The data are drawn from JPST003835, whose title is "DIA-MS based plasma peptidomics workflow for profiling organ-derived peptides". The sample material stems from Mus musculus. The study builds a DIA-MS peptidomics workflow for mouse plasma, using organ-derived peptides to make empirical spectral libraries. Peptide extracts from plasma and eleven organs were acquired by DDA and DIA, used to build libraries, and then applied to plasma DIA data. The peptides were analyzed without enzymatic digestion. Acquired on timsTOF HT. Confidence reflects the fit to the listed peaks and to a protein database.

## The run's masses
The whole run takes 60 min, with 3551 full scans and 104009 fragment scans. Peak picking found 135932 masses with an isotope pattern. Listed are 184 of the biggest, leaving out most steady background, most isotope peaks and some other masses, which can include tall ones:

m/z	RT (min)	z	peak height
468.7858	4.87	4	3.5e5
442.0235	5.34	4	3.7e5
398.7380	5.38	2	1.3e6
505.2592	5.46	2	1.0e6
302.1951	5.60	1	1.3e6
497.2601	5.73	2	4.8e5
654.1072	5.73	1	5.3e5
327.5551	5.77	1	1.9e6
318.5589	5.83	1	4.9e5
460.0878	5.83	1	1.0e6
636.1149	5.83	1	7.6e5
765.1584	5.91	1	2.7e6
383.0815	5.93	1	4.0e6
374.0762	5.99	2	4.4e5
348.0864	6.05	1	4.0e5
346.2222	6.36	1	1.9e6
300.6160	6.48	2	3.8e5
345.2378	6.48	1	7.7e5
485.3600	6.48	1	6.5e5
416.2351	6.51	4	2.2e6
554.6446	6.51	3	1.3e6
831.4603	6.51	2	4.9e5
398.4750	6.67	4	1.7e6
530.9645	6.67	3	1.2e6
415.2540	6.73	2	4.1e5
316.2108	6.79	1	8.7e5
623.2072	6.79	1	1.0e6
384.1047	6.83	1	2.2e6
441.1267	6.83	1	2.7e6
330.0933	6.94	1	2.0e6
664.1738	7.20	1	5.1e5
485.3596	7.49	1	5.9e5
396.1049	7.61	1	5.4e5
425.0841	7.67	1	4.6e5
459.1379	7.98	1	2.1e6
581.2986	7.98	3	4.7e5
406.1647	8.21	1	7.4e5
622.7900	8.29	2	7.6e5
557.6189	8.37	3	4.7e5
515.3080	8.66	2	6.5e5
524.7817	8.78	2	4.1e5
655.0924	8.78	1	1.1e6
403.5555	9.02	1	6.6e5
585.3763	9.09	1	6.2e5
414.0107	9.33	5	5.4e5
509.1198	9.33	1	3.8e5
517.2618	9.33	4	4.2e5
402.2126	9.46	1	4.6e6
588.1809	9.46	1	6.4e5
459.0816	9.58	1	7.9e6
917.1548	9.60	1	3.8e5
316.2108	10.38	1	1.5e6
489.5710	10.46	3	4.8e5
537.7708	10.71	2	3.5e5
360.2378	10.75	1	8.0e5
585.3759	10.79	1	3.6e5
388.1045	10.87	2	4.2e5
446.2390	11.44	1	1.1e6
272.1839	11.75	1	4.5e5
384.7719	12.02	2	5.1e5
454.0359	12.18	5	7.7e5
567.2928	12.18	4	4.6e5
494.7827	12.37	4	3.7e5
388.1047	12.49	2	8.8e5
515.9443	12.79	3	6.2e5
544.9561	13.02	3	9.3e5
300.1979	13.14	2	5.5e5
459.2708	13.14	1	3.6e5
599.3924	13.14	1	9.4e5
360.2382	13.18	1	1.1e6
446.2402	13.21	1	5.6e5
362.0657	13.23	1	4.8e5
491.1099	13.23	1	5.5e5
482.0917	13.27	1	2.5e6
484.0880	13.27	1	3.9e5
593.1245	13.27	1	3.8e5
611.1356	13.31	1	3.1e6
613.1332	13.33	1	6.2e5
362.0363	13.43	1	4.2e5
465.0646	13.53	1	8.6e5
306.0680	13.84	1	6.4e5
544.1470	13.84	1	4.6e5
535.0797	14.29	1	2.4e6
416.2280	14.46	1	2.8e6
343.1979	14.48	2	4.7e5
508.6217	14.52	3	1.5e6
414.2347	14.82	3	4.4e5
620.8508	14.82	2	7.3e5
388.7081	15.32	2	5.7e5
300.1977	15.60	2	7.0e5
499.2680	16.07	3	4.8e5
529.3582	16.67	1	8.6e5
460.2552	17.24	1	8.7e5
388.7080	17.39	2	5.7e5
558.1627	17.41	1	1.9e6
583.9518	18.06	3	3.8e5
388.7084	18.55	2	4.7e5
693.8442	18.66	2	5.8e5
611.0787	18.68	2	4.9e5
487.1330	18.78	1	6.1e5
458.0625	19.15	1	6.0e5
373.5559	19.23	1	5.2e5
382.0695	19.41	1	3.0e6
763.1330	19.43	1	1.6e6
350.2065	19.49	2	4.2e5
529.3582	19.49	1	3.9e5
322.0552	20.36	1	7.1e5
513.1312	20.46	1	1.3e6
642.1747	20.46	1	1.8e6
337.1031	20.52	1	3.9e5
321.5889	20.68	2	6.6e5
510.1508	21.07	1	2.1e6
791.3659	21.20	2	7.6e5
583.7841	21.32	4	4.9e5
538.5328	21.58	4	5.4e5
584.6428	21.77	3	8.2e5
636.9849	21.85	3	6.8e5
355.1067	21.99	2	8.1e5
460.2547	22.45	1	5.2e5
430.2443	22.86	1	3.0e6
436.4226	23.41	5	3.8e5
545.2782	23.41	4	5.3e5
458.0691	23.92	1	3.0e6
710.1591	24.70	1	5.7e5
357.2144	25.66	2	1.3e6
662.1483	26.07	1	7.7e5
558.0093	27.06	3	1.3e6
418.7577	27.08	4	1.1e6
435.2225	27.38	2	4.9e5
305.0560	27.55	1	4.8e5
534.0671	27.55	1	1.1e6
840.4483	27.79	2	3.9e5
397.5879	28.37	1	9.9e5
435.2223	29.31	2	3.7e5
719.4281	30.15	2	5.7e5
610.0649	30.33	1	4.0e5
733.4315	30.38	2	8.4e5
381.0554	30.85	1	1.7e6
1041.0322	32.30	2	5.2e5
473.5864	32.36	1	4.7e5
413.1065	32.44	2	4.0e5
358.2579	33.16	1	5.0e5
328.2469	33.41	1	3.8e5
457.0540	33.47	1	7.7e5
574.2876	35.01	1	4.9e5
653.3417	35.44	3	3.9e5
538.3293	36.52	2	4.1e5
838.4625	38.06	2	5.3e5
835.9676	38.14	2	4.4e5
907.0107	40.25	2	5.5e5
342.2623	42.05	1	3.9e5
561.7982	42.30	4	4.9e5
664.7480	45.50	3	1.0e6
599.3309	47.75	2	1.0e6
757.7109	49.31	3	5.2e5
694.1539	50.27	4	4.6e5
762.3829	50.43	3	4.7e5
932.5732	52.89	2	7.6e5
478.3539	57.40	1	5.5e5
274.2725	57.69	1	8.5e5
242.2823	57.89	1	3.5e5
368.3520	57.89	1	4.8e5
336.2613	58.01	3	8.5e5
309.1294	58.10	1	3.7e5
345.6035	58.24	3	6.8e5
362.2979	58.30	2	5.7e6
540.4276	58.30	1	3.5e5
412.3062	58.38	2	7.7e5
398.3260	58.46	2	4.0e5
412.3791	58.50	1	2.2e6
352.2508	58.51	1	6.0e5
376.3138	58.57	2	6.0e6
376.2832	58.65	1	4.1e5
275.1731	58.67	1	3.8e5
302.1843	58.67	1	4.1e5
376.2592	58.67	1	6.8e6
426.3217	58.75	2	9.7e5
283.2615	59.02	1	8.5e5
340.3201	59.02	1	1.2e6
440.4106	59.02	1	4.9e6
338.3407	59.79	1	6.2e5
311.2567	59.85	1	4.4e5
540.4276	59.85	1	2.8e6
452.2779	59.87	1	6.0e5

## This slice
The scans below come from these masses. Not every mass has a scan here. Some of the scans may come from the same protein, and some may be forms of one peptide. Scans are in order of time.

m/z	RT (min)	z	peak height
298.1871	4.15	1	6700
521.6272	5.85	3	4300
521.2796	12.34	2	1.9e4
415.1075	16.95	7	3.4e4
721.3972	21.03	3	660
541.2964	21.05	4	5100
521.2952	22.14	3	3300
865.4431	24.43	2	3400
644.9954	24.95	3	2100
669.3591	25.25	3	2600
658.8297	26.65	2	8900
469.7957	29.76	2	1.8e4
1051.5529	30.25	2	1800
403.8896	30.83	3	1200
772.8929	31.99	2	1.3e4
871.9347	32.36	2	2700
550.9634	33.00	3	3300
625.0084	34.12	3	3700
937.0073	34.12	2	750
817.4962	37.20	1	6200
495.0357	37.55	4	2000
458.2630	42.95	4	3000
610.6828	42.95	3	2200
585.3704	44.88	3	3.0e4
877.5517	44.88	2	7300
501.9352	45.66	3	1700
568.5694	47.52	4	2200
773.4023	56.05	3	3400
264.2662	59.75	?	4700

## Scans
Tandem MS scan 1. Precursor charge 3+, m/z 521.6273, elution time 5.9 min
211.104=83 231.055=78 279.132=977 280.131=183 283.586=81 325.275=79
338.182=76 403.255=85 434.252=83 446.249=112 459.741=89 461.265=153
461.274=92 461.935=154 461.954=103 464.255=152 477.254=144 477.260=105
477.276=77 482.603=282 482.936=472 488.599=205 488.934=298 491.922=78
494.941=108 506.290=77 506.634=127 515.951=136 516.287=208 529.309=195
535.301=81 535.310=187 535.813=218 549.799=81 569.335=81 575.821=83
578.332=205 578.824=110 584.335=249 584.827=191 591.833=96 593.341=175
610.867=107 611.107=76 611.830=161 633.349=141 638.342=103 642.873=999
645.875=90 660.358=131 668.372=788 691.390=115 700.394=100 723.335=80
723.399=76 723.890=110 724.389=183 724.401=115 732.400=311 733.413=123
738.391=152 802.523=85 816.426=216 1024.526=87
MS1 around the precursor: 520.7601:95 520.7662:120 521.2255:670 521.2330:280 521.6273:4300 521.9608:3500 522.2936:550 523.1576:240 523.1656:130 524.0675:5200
Labelled peaks: {"642.873": "b11(2+)", "279.132": "y2", "668.372": "y11(2+)", "732.400": "y12(2+)", "488.934": "y12(3+) M+1", "535.813": "b9(2+) M+1", "516.287": "p-NH3(3+) M+1", "488.599": "y12(3+)", "535.310": "b9(2+)", "724.389": "y12-NH3(2+) M+1", "611.830": "y10(2+)", "515.951": "p-NH3(3+)", "578.824": "b10(2+)", "723.890": "y12-NH3(2+)", "211.104": "b2-NH3", "723.335": "y6", "723.399": "y12-H2O(2+)"}
Putative peptide: VQLKRSKNDSKPY
Confidence in the match: 99%
Other contenders: -

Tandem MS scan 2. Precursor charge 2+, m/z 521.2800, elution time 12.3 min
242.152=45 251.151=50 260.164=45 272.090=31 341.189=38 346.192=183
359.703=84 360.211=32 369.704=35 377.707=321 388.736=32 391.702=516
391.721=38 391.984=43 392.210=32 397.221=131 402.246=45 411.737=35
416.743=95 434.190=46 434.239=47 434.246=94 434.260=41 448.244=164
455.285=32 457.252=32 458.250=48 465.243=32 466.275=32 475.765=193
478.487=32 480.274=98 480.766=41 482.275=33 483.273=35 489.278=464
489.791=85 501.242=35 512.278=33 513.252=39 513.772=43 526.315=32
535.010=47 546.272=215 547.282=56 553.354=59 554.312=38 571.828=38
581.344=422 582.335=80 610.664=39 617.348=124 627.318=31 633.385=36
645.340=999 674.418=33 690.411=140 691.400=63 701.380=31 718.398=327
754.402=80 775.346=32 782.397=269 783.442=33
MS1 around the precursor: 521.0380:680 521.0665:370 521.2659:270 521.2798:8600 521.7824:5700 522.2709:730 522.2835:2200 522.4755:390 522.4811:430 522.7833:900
Labelled peaks: {"645.340": "b5", "391.702": "b6(2+)", "489.278": "p-CH4SO(2+)", "581.344": "b5-CH4SO", "718.398": "b6-CH4SO", "782.397": "b6", "546.272": "b4", "448.244": "b7(2+)", "397.221": "y3", "617.348": "a5", "754.402": "a6", "260.164": "y2", "242.152": "y2-H2O", "369.704": "y6(2+)", "482.275": "b4-CH4SO", "512.278": "p-H2O(2+)", "627.318": "b5-H2O"}
Putative peptide: M(ox)REIVHIQ
Confidence in the match: 50%
Other contenders: M(ox)REIVHLQ (prob. 50%)
Mass alone cannot separate the I and L versions.

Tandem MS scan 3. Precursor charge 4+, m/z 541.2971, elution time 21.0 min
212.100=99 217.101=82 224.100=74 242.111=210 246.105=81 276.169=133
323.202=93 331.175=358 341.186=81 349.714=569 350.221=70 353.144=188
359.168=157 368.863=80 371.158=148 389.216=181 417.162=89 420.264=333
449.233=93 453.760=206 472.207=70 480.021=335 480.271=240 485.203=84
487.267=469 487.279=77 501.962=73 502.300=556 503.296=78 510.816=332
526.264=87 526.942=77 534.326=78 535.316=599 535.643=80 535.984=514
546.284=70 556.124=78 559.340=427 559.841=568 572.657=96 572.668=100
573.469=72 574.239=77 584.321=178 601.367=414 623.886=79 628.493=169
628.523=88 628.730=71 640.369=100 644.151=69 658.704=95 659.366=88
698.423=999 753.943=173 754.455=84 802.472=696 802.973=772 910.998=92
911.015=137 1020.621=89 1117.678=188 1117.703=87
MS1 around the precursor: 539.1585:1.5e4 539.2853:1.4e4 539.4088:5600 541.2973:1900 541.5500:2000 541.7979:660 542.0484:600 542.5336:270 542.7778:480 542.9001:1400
Labelled peaks: {"698.423": "y6", "802.973": "y15(2+) M+1", "802.472": "y15(2+)", "535.316": "y15(3+)", "349.714": "y6(2+)", "559.841": "y10(2+) M+1", "502.300": "y4", "487.267": "internal-PGGFK", "559.340": "y10(2+)", "601.367": "y5", "480.021": "y18(4+)", "420.264": "internal-KPPP", "510.816": "y9(2+)", "480.271": "y18(4+) M+1", "1117.678": "y10", "389.216": "y3", "584.321": "internal-PGGFKP", "753.943": "y14(2+)", "371.158": "internal-GPSE", "276.169": "internal-FK", "658.704": "y19(3+)", "1020.621": "y9", "246.105": "b3"}
Putative peptide: STGPSEPGGFKPPPKPVIVDR
Confidence in the match: 99%
Other contenders: -

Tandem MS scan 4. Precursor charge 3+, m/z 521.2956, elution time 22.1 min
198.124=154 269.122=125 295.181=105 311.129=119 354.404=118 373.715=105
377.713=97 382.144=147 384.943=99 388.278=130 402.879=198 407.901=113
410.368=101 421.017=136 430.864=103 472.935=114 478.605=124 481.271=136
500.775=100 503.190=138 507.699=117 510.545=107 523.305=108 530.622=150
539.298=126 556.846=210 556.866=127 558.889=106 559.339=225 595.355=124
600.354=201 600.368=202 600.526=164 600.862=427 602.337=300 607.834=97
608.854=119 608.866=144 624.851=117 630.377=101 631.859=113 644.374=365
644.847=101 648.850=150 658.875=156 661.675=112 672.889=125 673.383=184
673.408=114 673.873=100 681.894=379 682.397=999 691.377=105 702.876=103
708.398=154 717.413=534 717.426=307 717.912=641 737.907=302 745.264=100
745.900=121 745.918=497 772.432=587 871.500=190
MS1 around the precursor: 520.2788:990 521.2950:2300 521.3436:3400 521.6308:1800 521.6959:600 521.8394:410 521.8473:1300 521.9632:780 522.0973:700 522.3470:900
Labelled peaks: {"717.912": "y12(2+) M+1", "772.432": "y6", "717.413": "y12(2+)", "745.918": "y13(2+)", "681.894": "y11(2+)", "644.374": "y5", "602.337": "b11(2+)", "556.846": "y9(2+)", "600.354": "y10(2+)", "871.500": "y7", "673.383": "y11-NH3(2+)", "658.875": "b12(2+)", "708.398": "b13(2+)", "672.889": "y11-H2O(2+)", "691.377": "b7", "377.713": "y6-H2O(2+)"}
Putative peptide: AGAYSKLVQERLVQ
Confidence in the match: 99%
Other contenders: -

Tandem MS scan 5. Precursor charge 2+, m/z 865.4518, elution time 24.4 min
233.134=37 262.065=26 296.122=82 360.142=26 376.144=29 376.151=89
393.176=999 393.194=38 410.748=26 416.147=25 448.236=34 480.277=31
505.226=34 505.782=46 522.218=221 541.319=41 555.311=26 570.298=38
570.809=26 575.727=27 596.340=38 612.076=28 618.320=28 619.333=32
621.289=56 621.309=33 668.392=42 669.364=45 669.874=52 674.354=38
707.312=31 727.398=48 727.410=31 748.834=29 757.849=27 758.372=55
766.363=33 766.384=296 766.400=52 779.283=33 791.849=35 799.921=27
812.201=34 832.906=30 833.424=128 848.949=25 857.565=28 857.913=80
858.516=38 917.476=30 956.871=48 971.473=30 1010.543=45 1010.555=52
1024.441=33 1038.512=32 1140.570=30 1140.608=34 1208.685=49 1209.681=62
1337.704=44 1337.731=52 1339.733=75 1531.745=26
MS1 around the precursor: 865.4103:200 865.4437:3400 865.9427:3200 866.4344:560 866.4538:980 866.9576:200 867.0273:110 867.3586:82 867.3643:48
Labelled peaks: {"393.176": "y3", "766.384": "y14(2+)", "522.218": "y4", "376.151": "y3-NH3", "296.122": "y2", "1209.681": "b12 M+1", "621.289": "y5", "1337.731": "b13", "1010.555": "b10", "1208.685": "b12", "505.782": "b10(2+)", "669.364": "b13(2+)", "674.354": "y12(2+)", "596.340": "b12-NH3(2+)", "480.277": "b5", "555.311": "b11(2+)", "1531.745": "y14"}
Putative peptide: VVPSPKVSDTVVEPYN
Confidence in the match: 99%
Other contenders: -

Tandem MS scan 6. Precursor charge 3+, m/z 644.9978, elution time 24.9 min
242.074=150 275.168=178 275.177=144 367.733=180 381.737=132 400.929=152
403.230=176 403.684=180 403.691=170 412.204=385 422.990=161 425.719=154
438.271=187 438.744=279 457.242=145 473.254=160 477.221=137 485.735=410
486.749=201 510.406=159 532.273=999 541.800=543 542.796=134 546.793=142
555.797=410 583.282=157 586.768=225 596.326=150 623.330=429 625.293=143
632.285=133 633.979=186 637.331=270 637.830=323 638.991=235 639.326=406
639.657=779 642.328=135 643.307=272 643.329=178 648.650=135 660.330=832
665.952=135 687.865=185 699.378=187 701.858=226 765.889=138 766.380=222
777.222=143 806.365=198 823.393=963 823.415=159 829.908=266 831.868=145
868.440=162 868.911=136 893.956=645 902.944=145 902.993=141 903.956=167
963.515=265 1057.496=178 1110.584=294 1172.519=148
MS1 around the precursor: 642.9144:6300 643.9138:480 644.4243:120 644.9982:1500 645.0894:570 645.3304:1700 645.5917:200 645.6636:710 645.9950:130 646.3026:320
Labelled peaks: {"532.273": "y4", "823.393": "y6", "660.330": "y5", "639.657": "p-NH3(3+) M+1", "893.956": "b14(2+)", "485.735": "y7(2+)", "555.797": "b9(2+)", "639.326": "p-NH3(3+)", "412.204": "y6(2+)", "637.830": "b10(2+) M+1", "1110.584": "b9", "438.744": "b7(2+)", "643.307": "y10(2+)", "637.331": "b10(2+)", "829.908": "b13(2+)", "963.515": "b8", "638.991": "p-H2O(3+)", "586.768": "y9(2+)", "806.365": "y6-NH3", "275.168": "y2", "1057.496": "y8", "403.230": "y3", "403.691": "y6-NH3(2+)", "473.254": "b8-H2O(2+)", "1172.519": "y9", "902.944": "y14(2+)", "546.793": "b9-H2O(2+)", "477.221": "y7-NH3(2+)", "642.328": "y5-H2O"}
Putative peptide: KYKDIIDSFYQEQKQ
Confidence in the match: 99%
Other contenders: -

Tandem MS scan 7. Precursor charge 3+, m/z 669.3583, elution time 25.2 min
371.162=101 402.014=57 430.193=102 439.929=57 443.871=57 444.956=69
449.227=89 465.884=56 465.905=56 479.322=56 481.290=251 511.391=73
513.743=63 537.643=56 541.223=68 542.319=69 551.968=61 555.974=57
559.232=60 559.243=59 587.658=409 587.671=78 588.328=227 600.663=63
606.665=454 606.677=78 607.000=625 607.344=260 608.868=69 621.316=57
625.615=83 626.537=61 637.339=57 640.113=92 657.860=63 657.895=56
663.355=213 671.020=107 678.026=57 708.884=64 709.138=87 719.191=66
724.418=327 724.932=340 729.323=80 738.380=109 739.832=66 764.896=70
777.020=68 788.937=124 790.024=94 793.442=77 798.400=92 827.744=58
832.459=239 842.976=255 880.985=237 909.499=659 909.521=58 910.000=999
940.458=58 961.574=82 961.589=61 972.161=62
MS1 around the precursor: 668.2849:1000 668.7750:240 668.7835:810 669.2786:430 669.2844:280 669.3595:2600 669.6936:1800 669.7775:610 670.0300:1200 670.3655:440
Relative to scan 3, this peptide measures about 156.11 Da lighter. Shifted by that mass, divided by the ion's charge: scan 3's y6 to 542.319 (y5 here), y10 to 961.574 (y9 here), y10(2+) to 481.290 (y9(2+) here), y15(2+) to 724.418 (y14(2+) here), y19(3+) to 606.665 (y18(3+) here).
Labelled peaks: {"910.000": "y18(2+) M+1", "909.499": "y18(2+)", "607.000": "y18(3+) M+1", "606.665": "y18(3+)", "587.658": "y17(3+)", "724.418": "y14(2+)", "481.290": "y9(2+)", "832.459": "y16(2+)", "880.985": "y17(2+)", "663.355": "p-H2O(3+)", "788.937": "y15(2+)", "430.193": "b5", "961.574": "y9", "542.319": "y5", "541.223": "b6-H2O", "559.232": "b6"}
Putative peptide: STGPSEPGGFKPPPKPVIVD
Confidence in the match: 90%
Other contenders: -

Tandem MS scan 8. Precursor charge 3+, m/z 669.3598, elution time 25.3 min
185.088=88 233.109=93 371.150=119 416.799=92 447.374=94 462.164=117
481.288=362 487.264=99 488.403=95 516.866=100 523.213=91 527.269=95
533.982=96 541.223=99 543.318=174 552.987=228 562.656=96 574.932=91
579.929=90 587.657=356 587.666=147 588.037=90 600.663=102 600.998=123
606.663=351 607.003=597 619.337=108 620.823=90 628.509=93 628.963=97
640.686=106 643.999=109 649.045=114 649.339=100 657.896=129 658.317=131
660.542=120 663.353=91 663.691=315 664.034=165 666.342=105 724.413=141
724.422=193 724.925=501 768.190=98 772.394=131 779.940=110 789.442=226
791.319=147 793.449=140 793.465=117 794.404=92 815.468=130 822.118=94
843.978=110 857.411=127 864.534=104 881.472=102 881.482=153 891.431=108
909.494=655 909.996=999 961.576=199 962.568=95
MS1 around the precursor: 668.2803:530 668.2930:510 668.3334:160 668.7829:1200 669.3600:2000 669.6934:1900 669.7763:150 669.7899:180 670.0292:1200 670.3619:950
Same precursor as scan 7 and at about the same time. The peaks in common include scan 7's y9, y9(2+), y14(2+), y17(3+), y18(2+) and y18(3+).
Labelled peaks: {"909.996": "y18(2+) M+1", "909.494": "y18(2+)", "607.003": "y18(3+) M+1", "481.288": "y9(2+)", "587.657": "y17(3+)", "606.663": "y18(3+)", "663.691": "p-NH3(3+)", "961.576": "y9", "724.422": "y14(2+)", "772.394": "b16-H2O(2+)", "779.940": "y15-H2O(2+)", "864.534": "y8", "487.264": "internal-PGGFK", "541.223": "b6-H2O", "233.109": "y2", "663.353": "p-H2O(3+)"}
Putative peptide: STGPSEPGGFKPPPKPVIVD
Confidence in the match: 90%
Other contenders: -

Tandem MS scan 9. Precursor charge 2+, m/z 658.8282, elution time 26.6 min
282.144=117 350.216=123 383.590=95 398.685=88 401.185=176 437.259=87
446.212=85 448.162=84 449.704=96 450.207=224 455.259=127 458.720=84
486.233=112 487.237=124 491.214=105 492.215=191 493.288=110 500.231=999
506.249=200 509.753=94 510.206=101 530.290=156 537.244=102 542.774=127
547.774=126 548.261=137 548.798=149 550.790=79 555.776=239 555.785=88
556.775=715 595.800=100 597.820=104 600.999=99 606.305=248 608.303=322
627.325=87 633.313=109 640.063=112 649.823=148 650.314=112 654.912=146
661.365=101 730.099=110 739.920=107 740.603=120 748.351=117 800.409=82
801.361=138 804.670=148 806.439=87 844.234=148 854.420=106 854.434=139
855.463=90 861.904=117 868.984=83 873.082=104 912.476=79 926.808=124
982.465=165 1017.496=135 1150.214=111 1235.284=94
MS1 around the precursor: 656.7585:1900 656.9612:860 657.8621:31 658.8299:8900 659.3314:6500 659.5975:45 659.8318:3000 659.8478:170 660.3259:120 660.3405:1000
Labelled peaks: {"500.231": "b9(2+)", "556.775": "b10(2+)", "608.303": "y11(2+)", "606.305": "b11(2+)", "649.823": "p-H2O(2+)", "854.434": "y8", "548.261": "b10-NH3(2+)", "1017.496": "y9", "455.259": "y4", "547.774": "b10-H2O(2+)", "350.216": "internal-HLV", "282.144": "b3-H2O", "748.351": "b7", "650.314": "p-NH3(2+)"}
Putative peptide: TPTYGDLNHLVS
Confidence in the match: 99%
Other contenders: -

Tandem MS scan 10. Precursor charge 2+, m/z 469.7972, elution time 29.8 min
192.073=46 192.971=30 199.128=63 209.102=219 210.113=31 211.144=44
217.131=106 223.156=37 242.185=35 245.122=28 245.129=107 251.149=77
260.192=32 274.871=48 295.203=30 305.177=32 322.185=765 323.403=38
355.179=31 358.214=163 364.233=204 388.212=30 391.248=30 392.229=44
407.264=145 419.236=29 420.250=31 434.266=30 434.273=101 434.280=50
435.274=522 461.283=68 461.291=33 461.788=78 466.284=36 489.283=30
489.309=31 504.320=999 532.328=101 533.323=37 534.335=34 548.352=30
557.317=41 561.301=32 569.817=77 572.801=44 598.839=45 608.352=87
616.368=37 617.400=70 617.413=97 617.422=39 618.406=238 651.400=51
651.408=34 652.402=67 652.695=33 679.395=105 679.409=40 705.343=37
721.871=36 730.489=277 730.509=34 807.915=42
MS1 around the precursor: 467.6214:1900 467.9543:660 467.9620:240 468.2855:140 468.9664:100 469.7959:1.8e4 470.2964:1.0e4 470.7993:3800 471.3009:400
Labelled peaks: {"504.320": "y4", "322.185": "b3", "435.274": "b4", "730.489": "y6", "209.102": "b2", "364.233": "internal-HII", "358.214": "internal-IPF", "407.264": "y3", "245.129": "internal-PF", "217.131": "internal-PF-CO", "679.395": "b6", "532.328": "b5", "434.273": "y7(2+)", "461.788": "p-NH3(2+) M+1", "251.149": "internal-HI", "617.400": "y5", "461.283": "p-NH3(2+)", "651.400": "a6", "211.144": "internal-IP", "223.156": "internal-HI-CO", "242.185": "y2-H2O", "260.192": "y2"}
Putative peptide: AHIIPFLK
Confidence in the match: 99%
Other contenders: -

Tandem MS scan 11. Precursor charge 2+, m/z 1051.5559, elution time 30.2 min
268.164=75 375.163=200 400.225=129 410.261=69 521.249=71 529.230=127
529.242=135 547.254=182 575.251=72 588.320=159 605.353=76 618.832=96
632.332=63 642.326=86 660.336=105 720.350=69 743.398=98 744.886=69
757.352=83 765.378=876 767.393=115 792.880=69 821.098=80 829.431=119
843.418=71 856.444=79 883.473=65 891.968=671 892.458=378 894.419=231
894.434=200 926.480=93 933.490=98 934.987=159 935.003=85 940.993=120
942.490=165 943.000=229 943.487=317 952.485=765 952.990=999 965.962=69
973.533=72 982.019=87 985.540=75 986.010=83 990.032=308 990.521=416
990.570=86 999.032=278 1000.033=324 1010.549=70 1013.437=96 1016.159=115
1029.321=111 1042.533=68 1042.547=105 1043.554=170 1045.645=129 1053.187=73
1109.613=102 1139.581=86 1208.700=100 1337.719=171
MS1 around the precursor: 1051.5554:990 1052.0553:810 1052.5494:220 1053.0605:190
Against scan 5, the neutral mass is about 372.21 Da heavier. Recurring here: that scan's b10, b12 and b13. Shifted by that mass, divided by the ion's charge: that scan's y3 to 765.378 (y7 here), y4 to 894.419 (y8 here), y14(2+) to 952.485 (y18(2+) here).
Labelled peaks: {"952.990": "y18(2+) M+1", "765.378": "y7", "952.485": "y18(2+)", "891.968": "b17(2+)", "990.521": "b19-NH3(2+)", "943.487": "y18-H2O(2+)", "990.032": "b19-H2O(2+)", "999.032": "b19(2+)", "894.419": "y8", "375.163": "internal-PYN", "547.254": "internal-PYNAT", "1337.719": "b13", "942.490": "b18(2+)", "660.336": "internal-PYNATL", "1042.547": "p-H2O(2+)", "1109.613": "b11", "1208.700": "b12", "933.490": "b18-H2O(2+)", "856.444": "b16(2+)", "1010.549": "b10"}
Putative peptide: VVPSPKVSDTVVEPYNATLS
Confidence in the match: 90%
Other contenders: -

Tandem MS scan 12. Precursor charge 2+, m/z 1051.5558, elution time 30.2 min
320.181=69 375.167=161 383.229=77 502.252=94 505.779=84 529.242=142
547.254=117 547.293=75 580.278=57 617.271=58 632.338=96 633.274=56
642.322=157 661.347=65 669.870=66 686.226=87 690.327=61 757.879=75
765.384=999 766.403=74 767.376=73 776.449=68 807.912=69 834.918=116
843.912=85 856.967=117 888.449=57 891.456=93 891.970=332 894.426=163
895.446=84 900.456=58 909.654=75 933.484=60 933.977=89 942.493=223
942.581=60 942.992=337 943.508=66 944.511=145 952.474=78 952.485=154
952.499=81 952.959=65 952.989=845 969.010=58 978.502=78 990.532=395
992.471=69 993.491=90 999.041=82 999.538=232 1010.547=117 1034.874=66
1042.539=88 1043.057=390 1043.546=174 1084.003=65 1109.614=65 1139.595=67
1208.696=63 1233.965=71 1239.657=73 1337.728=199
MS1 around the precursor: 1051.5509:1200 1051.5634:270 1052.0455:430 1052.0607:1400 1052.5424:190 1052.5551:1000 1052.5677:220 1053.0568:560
The same precursor as scan 11 and at about the same time. The peaks in common include scan 11's b12, b13, b17(2+), b18(2+), b19(2+), y7, y8 and y18(2+).
Labelled peaks: {"765.384": "y7", "990.532": "b19-NH3(2+)", "1043.057": "p-NH3(2+)", "942.992": "b18(2+) M+1", "891.970": "b17(2+)", "942.493": "b18(2+)", "1337.728": "b13", "894.426": "y8", "375.167": "internal-PYN", "952.485": "y18(2+)", "547.254": "internal-PYNAT", "1010.547": "b10", "993.491": "y9", "933.977": "b18-NH3(2+)", "1042.539": "p-H2O(2+)", "505.779": "b10(2+)", "895.446": "y17-NH3(2+)", "999.041": "b19(2+)", "383.229": "b4", "320.181": "y3", "1109.614": "b11", "1208.696": "b12", "933.484": "b18-H2O(2+)"}
Putative peptide: VVPSPKVSDTVVEPYNATLS
Confidence in the match: 90%
Other contenders: -

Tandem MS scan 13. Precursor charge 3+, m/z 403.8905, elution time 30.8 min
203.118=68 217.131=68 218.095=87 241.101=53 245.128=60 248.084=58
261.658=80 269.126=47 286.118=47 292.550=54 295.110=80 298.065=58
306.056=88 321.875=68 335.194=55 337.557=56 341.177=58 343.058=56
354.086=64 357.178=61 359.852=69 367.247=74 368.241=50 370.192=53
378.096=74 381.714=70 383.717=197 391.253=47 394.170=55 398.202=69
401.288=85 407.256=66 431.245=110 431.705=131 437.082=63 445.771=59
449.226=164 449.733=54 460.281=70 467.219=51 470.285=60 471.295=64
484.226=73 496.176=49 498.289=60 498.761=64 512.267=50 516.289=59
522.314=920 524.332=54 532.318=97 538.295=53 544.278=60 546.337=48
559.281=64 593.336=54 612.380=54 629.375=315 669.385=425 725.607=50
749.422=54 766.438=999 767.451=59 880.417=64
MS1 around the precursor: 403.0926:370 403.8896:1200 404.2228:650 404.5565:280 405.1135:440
Labelled peaks: {"766.438": "y6", "522.314": "y4", "669.385": "y5", "383.717": "y6(2+)", "261.658": "y4(2+)", "367.247": "internal-PRL", "217.131": "internal-PF-CO", "245.128": "internal-PF", "335.194": "y5(2+)", "749.422": "y6-NH3"}
Putative peptide: VNMVPFPRLH
Confidence in the match: 90%
Other contenders: -

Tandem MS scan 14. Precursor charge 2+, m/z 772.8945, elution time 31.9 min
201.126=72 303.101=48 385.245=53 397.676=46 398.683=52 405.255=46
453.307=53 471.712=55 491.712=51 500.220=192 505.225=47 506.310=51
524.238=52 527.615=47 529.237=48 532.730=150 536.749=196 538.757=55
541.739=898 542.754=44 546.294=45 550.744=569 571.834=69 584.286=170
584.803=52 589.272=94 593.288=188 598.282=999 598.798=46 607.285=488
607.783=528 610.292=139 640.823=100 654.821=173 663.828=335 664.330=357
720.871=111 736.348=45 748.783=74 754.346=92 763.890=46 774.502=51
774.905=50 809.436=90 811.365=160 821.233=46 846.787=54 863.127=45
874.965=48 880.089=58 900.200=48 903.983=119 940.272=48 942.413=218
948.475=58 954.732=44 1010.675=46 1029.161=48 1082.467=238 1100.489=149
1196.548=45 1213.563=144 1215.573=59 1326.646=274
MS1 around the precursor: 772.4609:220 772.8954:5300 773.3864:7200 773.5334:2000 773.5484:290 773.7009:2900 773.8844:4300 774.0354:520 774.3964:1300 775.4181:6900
Labelled peaks: {"598.282": "b14-H2O(2+)", "541.739": "b13-H2O(2+)", "550.744": "b13(2+)", "607.783": "b14(2+) M+1", "607.285": "b14(2+)", "664.330": "b15(2+) M+1", "663.828": "b15(2+)", "1326.646": "b15", "1082.467": "b13-H2O", "942.413": "b11", "500.220": "b12(2+)", "654.821": "b15-H2O(2+)", "811.365": "b10", "1100.489": "b13", "1213.563": "b14", "610.292": "b7", "754.346": "b9", "201.126": "y2-H2O", "471.712": "b11(2+)", "385.245": "internal-GTLL", "763.890": "p-H2O(2+)", "736.348": "b9-H2O"}
Putative peptide: HSLGGGTGSGMGTLLIS
Confidence in the match: 99%
Other contenders: -

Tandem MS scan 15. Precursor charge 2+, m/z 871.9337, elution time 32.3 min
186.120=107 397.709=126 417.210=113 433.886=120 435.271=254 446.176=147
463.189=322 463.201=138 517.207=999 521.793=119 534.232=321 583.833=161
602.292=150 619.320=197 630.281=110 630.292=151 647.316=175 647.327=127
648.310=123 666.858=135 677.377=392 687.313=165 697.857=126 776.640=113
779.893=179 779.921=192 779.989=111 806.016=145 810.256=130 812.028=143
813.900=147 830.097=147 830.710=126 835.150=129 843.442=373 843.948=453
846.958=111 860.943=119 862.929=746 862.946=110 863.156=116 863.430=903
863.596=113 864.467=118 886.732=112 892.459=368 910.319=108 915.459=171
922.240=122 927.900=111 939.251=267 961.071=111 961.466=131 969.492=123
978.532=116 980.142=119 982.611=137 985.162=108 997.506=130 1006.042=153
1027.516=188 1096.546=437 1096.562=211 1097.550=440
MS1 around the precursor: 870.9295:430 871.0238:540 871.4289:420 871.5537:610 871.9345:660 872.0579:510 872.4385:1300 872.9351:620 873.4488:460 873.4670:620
Labelled peaks: {"517.207": "b5-NH3", "863.430": "p-NH3(2+)", "862.929": "p-H2O(2+)", "1097.550": "y10 M+1", "1096.546": "y10", "677.377": "y6", "892.459": "y8", "463.189": "b4", "534.232": "b5", "435.271": "y3", "619.320": "a6", "647.316": "b6", "687.313": "b7-NH3", "630.292": "b6-NH3", "697.857": "y13(2+)"}
Putative peptide: QGYNAIGFSQGGQFLR
Confidence in the match: 90%
Other contenders: -

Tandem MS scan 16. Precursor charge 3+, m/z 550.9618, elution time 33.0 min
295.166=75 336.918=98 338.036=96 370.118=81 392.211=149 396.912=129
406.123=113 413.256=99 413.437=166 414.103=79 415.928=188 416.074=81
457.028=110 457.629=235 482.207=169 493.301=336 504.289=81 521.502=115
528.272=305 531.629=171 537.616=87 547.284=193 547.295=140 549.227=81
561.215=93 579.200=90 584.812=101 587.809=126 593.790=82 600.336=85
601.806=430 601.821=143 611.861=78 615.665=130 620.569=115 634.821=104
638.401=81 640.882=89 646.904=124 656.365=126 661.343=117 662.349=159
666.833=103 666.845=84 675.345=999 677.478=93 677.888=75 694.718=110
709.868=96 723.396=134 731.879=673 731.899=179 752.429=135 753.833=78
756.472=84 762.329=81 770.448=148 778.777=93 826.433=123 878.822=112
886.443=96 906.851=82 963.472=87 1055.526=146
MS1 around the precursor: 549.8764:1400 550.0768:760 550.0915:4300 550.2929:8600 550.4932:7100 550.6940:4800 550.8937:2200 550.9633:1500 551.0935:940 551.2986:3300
Labelled peaks: {"675.345": "b11(2+)", "731.879": "b12(2+)", "601.806": "b10(2+)", "528.272": "b9(2+)", "1055.526": "b9", "826.433": "b6", "666.833": "b11-NH3(2+)", "413.256": "b3"}
Putative peptide: KQRFEHSAAFFLLG
Confidence in the match: 90%
Other contenders: -

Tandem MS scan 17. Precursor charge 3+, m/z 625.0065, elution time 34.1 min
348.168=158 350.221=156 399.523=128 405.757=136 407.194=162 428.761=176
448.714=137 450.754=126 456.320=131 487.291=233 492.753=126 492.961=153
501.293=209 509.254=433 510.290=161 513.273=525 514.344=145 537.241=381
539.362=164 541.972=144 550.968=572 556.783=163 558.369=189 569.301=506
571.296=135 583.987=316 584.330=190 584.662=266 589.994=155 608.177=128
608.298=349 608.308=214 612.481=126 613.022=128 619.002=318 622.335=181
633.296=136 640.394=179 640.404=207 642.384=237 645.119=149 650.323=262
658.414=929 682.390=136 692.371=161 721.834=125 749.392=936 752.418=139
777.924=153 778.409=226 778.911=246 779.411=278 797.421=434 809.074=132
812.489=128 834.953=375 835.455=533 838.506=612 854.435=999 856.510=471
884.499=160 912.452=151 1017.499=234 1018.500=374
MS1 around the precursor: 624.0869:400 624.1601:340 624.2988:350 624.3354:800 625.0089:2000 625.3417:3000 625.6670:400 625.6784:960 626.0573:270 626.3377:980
Against scan 9, this peptide measures about 556.36 Da heavier. Shared peaks include scan 9's y8, y9 and y11(2+). Shifted by that mass, divided by the ion's charge: that scan's b9(2+) to 778.409 (b14(2+) here), b10(2+) to 834.953 (b15(2+) here), b11(2+) to 884.499 (b16(2+) here).
Labelled peaks: {"854.435": "y8", "658.414": "b6", "838.506": "b8-H2O", "835.455": "b15(2+) M+1", "569.301": "y5", "856.510": "b8", "797.421": "y7", "509.254": "y9(2+)", "834.953": "b15(2+)", "619.002": "p-H2O(3+)", "779.411": "y7-H2O", "650.323": "y12-NH3(2+)", "778.911": "b14(2+) M+1", "1017.499": "y9", "778.409": "b14(2+)", "608.308": "y11(2+)", "501.293": "b9-H2O(2+)", "640.404": "b6-H2O", "428.761": "b8(2+)", "539.362": "b5-H2O", "510.290": "b9(2+)", "884.499": "b16(2+)", "350.221": "internal-HLV", "682.390": "y6", "456.320": "b4"}
Putative peptide: TLKLTTPTYGDLNHLVS
Confidence in the match: 99%
Other contenders: -

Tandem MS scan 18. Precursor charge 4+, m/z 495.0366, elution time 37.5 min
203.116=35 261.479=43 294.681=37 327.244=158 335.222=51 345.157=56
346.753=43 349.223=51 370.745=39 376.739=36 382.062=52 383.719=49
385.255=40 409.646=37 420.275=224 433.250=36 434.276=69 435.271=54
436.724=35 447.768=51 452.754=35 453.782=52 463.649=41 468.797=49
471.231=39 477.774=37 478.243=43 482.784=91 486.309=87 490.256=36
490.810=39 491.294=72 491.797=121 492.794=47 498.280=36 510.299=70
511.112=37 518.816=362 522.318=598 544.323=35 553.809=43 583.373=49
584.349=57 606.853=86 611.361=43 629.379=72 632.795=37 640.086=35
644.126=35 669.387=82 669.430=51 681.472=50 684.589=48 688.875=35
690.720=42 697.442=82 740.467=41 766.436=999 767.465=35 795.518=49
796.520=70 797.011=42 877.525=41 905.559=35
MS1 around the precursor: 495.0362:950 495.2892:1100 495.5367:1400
Against scan 13, this peptide measures about 767.47 Da heavier. Recurring here: that scan's y4, y5, y6 and y6(2+).
Labelled peaks: {"766.436": "y6", "522.318": "y4", "482.784": "b9-NH3(2+)", "669.387": "y5", "697.442": "b6", "491.294": "b9(2+)", "434.276": "b8(2+)", "584.349": "b5", "345.157": "internal-VNM", "349.223": "b6(2+)", "383.719": "y6(2+)", "498.280": "internal-PFPR", "433.250": "y7(2+)", "490.256": "y8-NH3(2+)", "688.875": "y12-NH3(2+)"}
Putative peptide: ADLRKLAVNMVPFPRLH
Confidence in the match: 99%
Other contenders: -

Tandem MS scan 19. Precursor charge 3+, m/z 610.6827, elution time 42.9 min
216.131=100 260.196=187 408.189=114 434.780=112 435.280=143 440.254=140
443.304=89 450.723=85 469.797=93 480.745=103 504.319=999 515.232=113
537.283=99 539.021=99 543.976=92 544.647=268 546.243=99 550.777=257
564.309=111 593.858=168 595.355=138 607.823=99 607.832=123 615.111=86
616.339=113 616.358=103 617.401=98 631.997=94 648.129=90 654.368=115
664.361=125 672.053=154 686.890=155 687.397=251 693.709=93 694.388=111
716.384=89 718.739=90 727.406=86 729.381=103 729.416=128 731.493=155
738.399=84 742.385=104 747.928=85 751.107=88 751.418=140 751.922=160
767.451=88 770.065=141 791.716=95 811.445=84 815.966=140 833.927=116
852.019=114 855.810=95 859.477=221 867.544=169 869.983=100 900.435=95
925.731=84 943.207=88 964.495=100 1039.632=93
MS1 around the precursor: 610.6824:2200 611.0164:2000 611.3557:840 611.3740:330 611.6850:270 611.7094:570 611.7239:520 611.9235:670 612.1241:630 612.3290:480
Relative to scan 10, the neutral mass is about 891.45 Da heavier. The peaks in common include that scan's y2, y4 and y5.
Labelled peaks: {"504.319": "y4", "550.777": "b9(2+)", "687.397": "y11(2+) M+1", "260.196": "y2", "867.544": "y7", "593.858": "y10(2+)", "751.922": "y12(2+) M+1", "686.890": "y11(2+)", "440.254": "b4-H2O", "751.418": "y12(2+)", "617.401": "y5", "469.797": "y8(2+)", "1039.632": "y9", "543.976": "y13(3+)"}
Putative peptide: ISKEWFTAHIIPFLK
Confidence in the match: 99%
Other contenders: -

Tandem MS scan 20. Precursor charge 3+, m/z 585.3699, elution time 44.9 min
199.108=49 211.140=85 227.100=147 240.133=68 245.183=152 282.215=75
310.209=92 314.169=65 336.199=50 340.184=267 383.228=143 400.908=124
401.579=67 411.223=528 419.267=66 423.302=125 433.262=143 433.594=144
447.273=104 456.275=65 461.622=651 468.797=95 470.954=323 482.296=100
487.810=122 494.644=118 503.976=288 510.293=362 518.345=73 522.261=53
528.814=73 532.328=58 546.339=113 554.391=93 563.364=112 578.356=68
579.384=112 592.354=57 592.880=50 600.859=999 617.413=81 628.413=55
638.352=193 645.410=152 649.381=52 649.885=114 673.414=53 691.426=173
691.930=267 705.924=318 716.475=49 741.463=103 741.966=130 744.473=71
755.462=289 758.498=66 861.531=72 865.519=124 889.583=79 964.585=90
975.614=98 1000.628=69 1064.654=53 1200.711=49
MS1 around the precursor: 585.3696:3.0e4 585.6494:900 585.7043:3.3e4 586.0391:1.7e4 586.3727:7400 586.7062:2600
Labelled peaks: {"600.859": "b11(2+)", "411.223": "b4", "510.293": "b5", "705.924": "b13(2+)", "755.462": "b14(2+)", "340.184": "b3", "638.352": "b6", "245.183": "y2", "227.100": "b2", "383.228": "a4", "433.262": "b8(2+)", "865.519": "b8", "447.273": "internal-VHPL", "482.296": "a5", "554.391": "y5", "964.585": "b9", "889.583": "y8", "314.169": "internal-ELA", "532.328": "b10(2+)", "649.381": "b12(2+)", "199.108": "a2", "1200.711": "b11"}
Putative peptide: PELAVQKVVVHPLVLL
Confidence in the match: 99%
Other contenders: -

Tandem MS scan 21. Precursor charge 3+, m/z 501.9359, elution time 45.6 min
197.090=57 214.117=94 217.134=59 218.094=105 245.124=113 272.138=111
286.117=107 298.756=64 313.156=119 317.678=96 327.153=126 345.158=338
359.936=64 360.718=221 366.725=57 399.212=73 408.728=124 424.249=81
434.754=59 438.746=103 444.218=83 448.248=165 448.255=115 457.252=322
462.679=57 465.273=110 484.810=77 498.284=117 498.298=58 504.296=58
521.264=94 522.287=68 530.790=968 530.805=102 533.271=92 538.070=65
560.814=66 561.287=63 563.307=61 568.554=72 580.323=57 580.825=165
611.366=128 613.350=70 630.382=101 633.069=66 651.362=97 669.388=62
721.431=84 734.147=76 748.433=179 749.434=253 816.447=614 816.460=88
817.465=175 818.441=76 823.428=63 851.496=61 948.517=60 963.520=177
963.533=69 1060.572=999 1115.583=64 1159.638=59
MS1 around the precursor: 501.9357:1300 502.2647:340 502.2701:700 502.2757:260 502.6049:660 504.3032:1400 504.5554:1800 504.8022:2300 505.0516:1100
Against scan 13, the neutral mass is about 294.14 Da heavier. Moved by the same mass, divided by the ion's charge: scan 13's y4 to 816.447 (y6 here), y4(2+) to 408.728 (y6(2+) here), y5 to 963.520 (y7 here), y6 to 1060.572 (y8 here), y6(2+) to 530.790 (y8(2+) here).
Labelled peaks: {"1060.572": "y8", "530.790": "y8(2+)", "816.447": "y6", "345.158": "b3", "963.520": "y7", "611.366": "internal-PFPRL", "408.728": "y6(2+)", "313.156": "y2", "498.284": "internal-PFPR", "214.117": "b2", "1159.638": "y9", "197.090": "b2-NH3", "580.323": "y9(2+)"}
Putative peptide: VNMVPFPRLHFF
Confidence in the match: 99%
Other contenders: -

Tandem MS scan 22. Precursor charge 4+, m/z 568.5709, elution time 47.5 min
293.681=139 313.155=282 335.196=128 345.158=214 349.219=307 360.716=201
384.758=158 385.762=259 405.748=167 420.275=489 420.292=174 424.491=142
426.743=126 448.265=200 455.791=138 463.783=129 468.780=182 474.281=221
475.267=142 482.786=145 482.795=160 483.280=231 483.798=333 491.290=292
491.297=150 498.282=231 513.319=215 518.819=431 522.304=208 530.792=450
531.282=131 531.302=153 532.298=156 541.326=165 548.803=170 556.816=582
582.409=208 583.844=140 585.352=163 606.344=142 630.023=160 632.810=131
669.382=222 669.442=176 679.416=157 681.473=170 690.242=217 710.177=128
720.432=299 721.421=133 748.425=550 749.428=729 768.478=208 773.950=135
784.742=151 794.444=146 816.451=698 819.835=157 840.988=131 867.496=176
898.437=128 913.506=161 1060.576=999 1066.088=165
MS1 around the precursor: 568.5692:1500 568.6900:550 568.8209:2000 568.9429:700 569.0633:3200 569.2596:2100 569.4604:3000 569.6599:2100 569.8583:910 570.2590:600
Compared with scan 18, the neutral mass is about 294.14 Da heavier. Shared peaks include that scan's b6(2+) and b9(2+). Moved by the same mass, divided by the ion's charge: that scan's y4 to 816.451 (y6 here), y6 to 1060.576 (y8 here), y6(2+) to 530.792 (y8(2+) here).
Labelled peaks: {"1060.576": "y8", "816.451": "y6", "556.816": "b10(2+)", "748.425": "internal-PFPRLH", "530.792": "y8(2+)", "349.219": "b6(2+)", "313.155": "y2", "498.282": "internal-PFPR", "345.158": "internal-VNM", "768.478": "b7", "679.416": "b6-H2O", "491.297": "b9(2+)", "482.786": "b9-NH3(2+)", "606.344": "b11(2+)"}
Putative peptide: ADLRKLAVNMVPFPRLHFF
Confidence in the match: 90%
Other contenders: -

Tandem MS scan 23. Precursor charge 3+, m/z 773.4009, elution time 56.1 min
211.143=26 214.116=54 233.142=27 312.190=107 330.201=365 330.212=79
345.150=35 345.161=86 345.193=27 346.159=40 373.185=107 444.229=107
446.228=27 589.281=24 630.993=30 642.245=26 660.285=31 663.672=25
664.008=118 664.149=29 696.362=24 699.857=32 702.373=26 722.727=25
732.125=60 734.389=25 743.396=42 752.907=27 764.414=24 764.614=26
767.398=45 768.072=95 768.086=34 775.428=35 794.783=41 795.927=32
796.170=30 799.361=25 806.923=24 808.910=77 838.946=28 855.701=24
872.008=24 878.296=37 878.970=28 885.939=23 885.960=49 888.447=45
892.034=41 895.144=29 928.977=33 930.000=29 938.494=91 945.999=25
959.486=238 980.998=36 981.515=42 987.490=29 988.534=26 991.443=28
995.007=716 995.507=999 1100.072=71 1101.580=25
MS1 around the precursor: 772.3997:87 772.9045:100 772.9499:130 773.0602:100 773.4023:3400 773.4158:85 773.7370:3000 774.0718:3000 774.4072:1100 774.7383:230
Labelled peaks: {"995.507": "b17(2+) M+1", "995.007": "b17(2+)", "330.201": "y3", "959.486": "b16(2+)", "312.190": "y3-H2O", "373.185": "internal-PGFA", "444.229": "b4", "345.161": "b3", "808.910": "b13(2+)", "1100.072": "b19(2+)", "214.116": "b2", "885.960": "b15(2+)", "767.398": "y13(2+)", "743.396": "b12(2+)", "928.977": "y16-H2O(2+)", "211.143": "internal-PL", "702.373": "y7", "734.389": "b12-H2O(2+)", "806.923": "y14-H2O(2+)"}
Putative peptide: VNMVPFPRLHFFMPGFAPLT
Confidence in the match: 99%
Other contenders: -

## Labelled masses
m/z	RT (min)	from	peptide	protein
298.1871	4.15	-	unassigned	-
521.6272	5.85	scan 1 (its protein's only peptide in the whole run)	VQLKRSKNDSKPY	Celf1 (or a close relative) (rests on one peptide)
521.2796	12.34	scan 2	M(ox)REIVHIQ (I or L uncertain)	Tubb4a (or a close relative)
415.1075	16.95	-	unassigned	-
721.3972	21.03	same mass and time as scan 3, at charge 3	STGPSEPGGFKPPPKPVIVDR	Mrpl19
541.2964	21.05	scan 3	STGPSEPGGFKPPPKPVIVDR	Mrpl19
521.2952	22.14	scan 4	AGAYSKLVQERLVQ	Ppt1
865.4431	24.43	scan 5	VVPSPKVSDTVVEPYN	Tubb4a (or a close relative)
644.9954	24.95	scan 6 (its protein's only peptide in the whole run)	KYKDIIDSFYQEQKQ	Acsbg1 (rests on one peptide)
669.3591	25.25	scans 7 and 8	STGPSEPGGFKPPPKPVIVD	Mrpl19
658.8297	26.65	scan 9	TPTYGDLNHLVS	Tubb4a (or a close relative)
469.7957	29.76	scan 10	AHIIPFLK	Ppt1
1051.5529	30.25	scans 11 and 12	VVPSPKVSDTVVEPYNATLS	Tubb4a (or a close relative)
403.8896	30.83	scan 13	VNMVPFPRLH	Tubb4a (or a close relative)
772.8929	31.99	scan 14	HSLGGGTGSGMGTLLIS	Tubb4a (or a close relative)
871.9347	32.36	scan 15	QGYNAIGFSQGGQFLR	Ppt1
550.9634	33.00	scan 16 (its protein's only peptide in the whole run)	KQRFEHSAAFFLLG	Dmxl1 (rests on one peptide)
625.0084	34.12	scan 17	TLKLTTPTYGDLNHLVS	Tubb4a (or a close relative)
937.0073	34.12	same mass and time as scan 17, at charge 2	TLKLTTPTYGDLNHLVS	Tubb4a (or a close relative)
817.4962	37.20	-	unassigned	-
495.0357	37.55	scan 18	ADLRKLAVNMVPFPRLH	Tubb4a (or a close relative)
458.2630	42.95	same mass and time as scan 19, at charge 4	ISKEWFTAHIIPFLK	Ppt1
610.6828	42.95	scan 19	ISKEWFTAHIIPFLK	Ppt1
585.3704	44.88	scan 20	PELAVQKVVVHPLVLL	Psmd7
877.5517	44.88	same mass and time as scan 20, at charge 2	PELAVQKVVVHPLVLL	Psmd7
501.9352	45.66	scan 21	VNMVPFPRLHFF	Tubb4a (or a close relative)
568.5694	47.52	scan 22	ADLRKLAVNMVPFPRLHFF	Tubb4a (or a close relative)
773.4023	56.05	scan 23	VNMVPFPRLHFFMPGFAPLT	Tubb4a (or a close relative)
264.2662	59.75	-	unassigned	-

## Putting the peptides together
- Scans 2, 5, 9, 11, 12, 13, 14, 17, 18, 21, 22 and 23: 11 peptides of Tubulin beta-4A chain (Tubb4a, Q9D6F9). These scans cover residues 1-8, 137-153, 169-188, 214-230 and 248-274 of its 444 residues. Each could also come from a close relative.
- Scans 3, 7 and 8: 2 peptides of Large ribosomal subunit protein bL19m (Mrpl19, Q9D338). These scans cover residues 45-65 of its 292 residues.
- Scans 4, 10, 15 and 19: 4 peptides of Palmitoyl-protein thioesterase 1 (Ppt1, O88531). These scans cover residues 107-122, 169-182 and 292-306 of its 306 residues.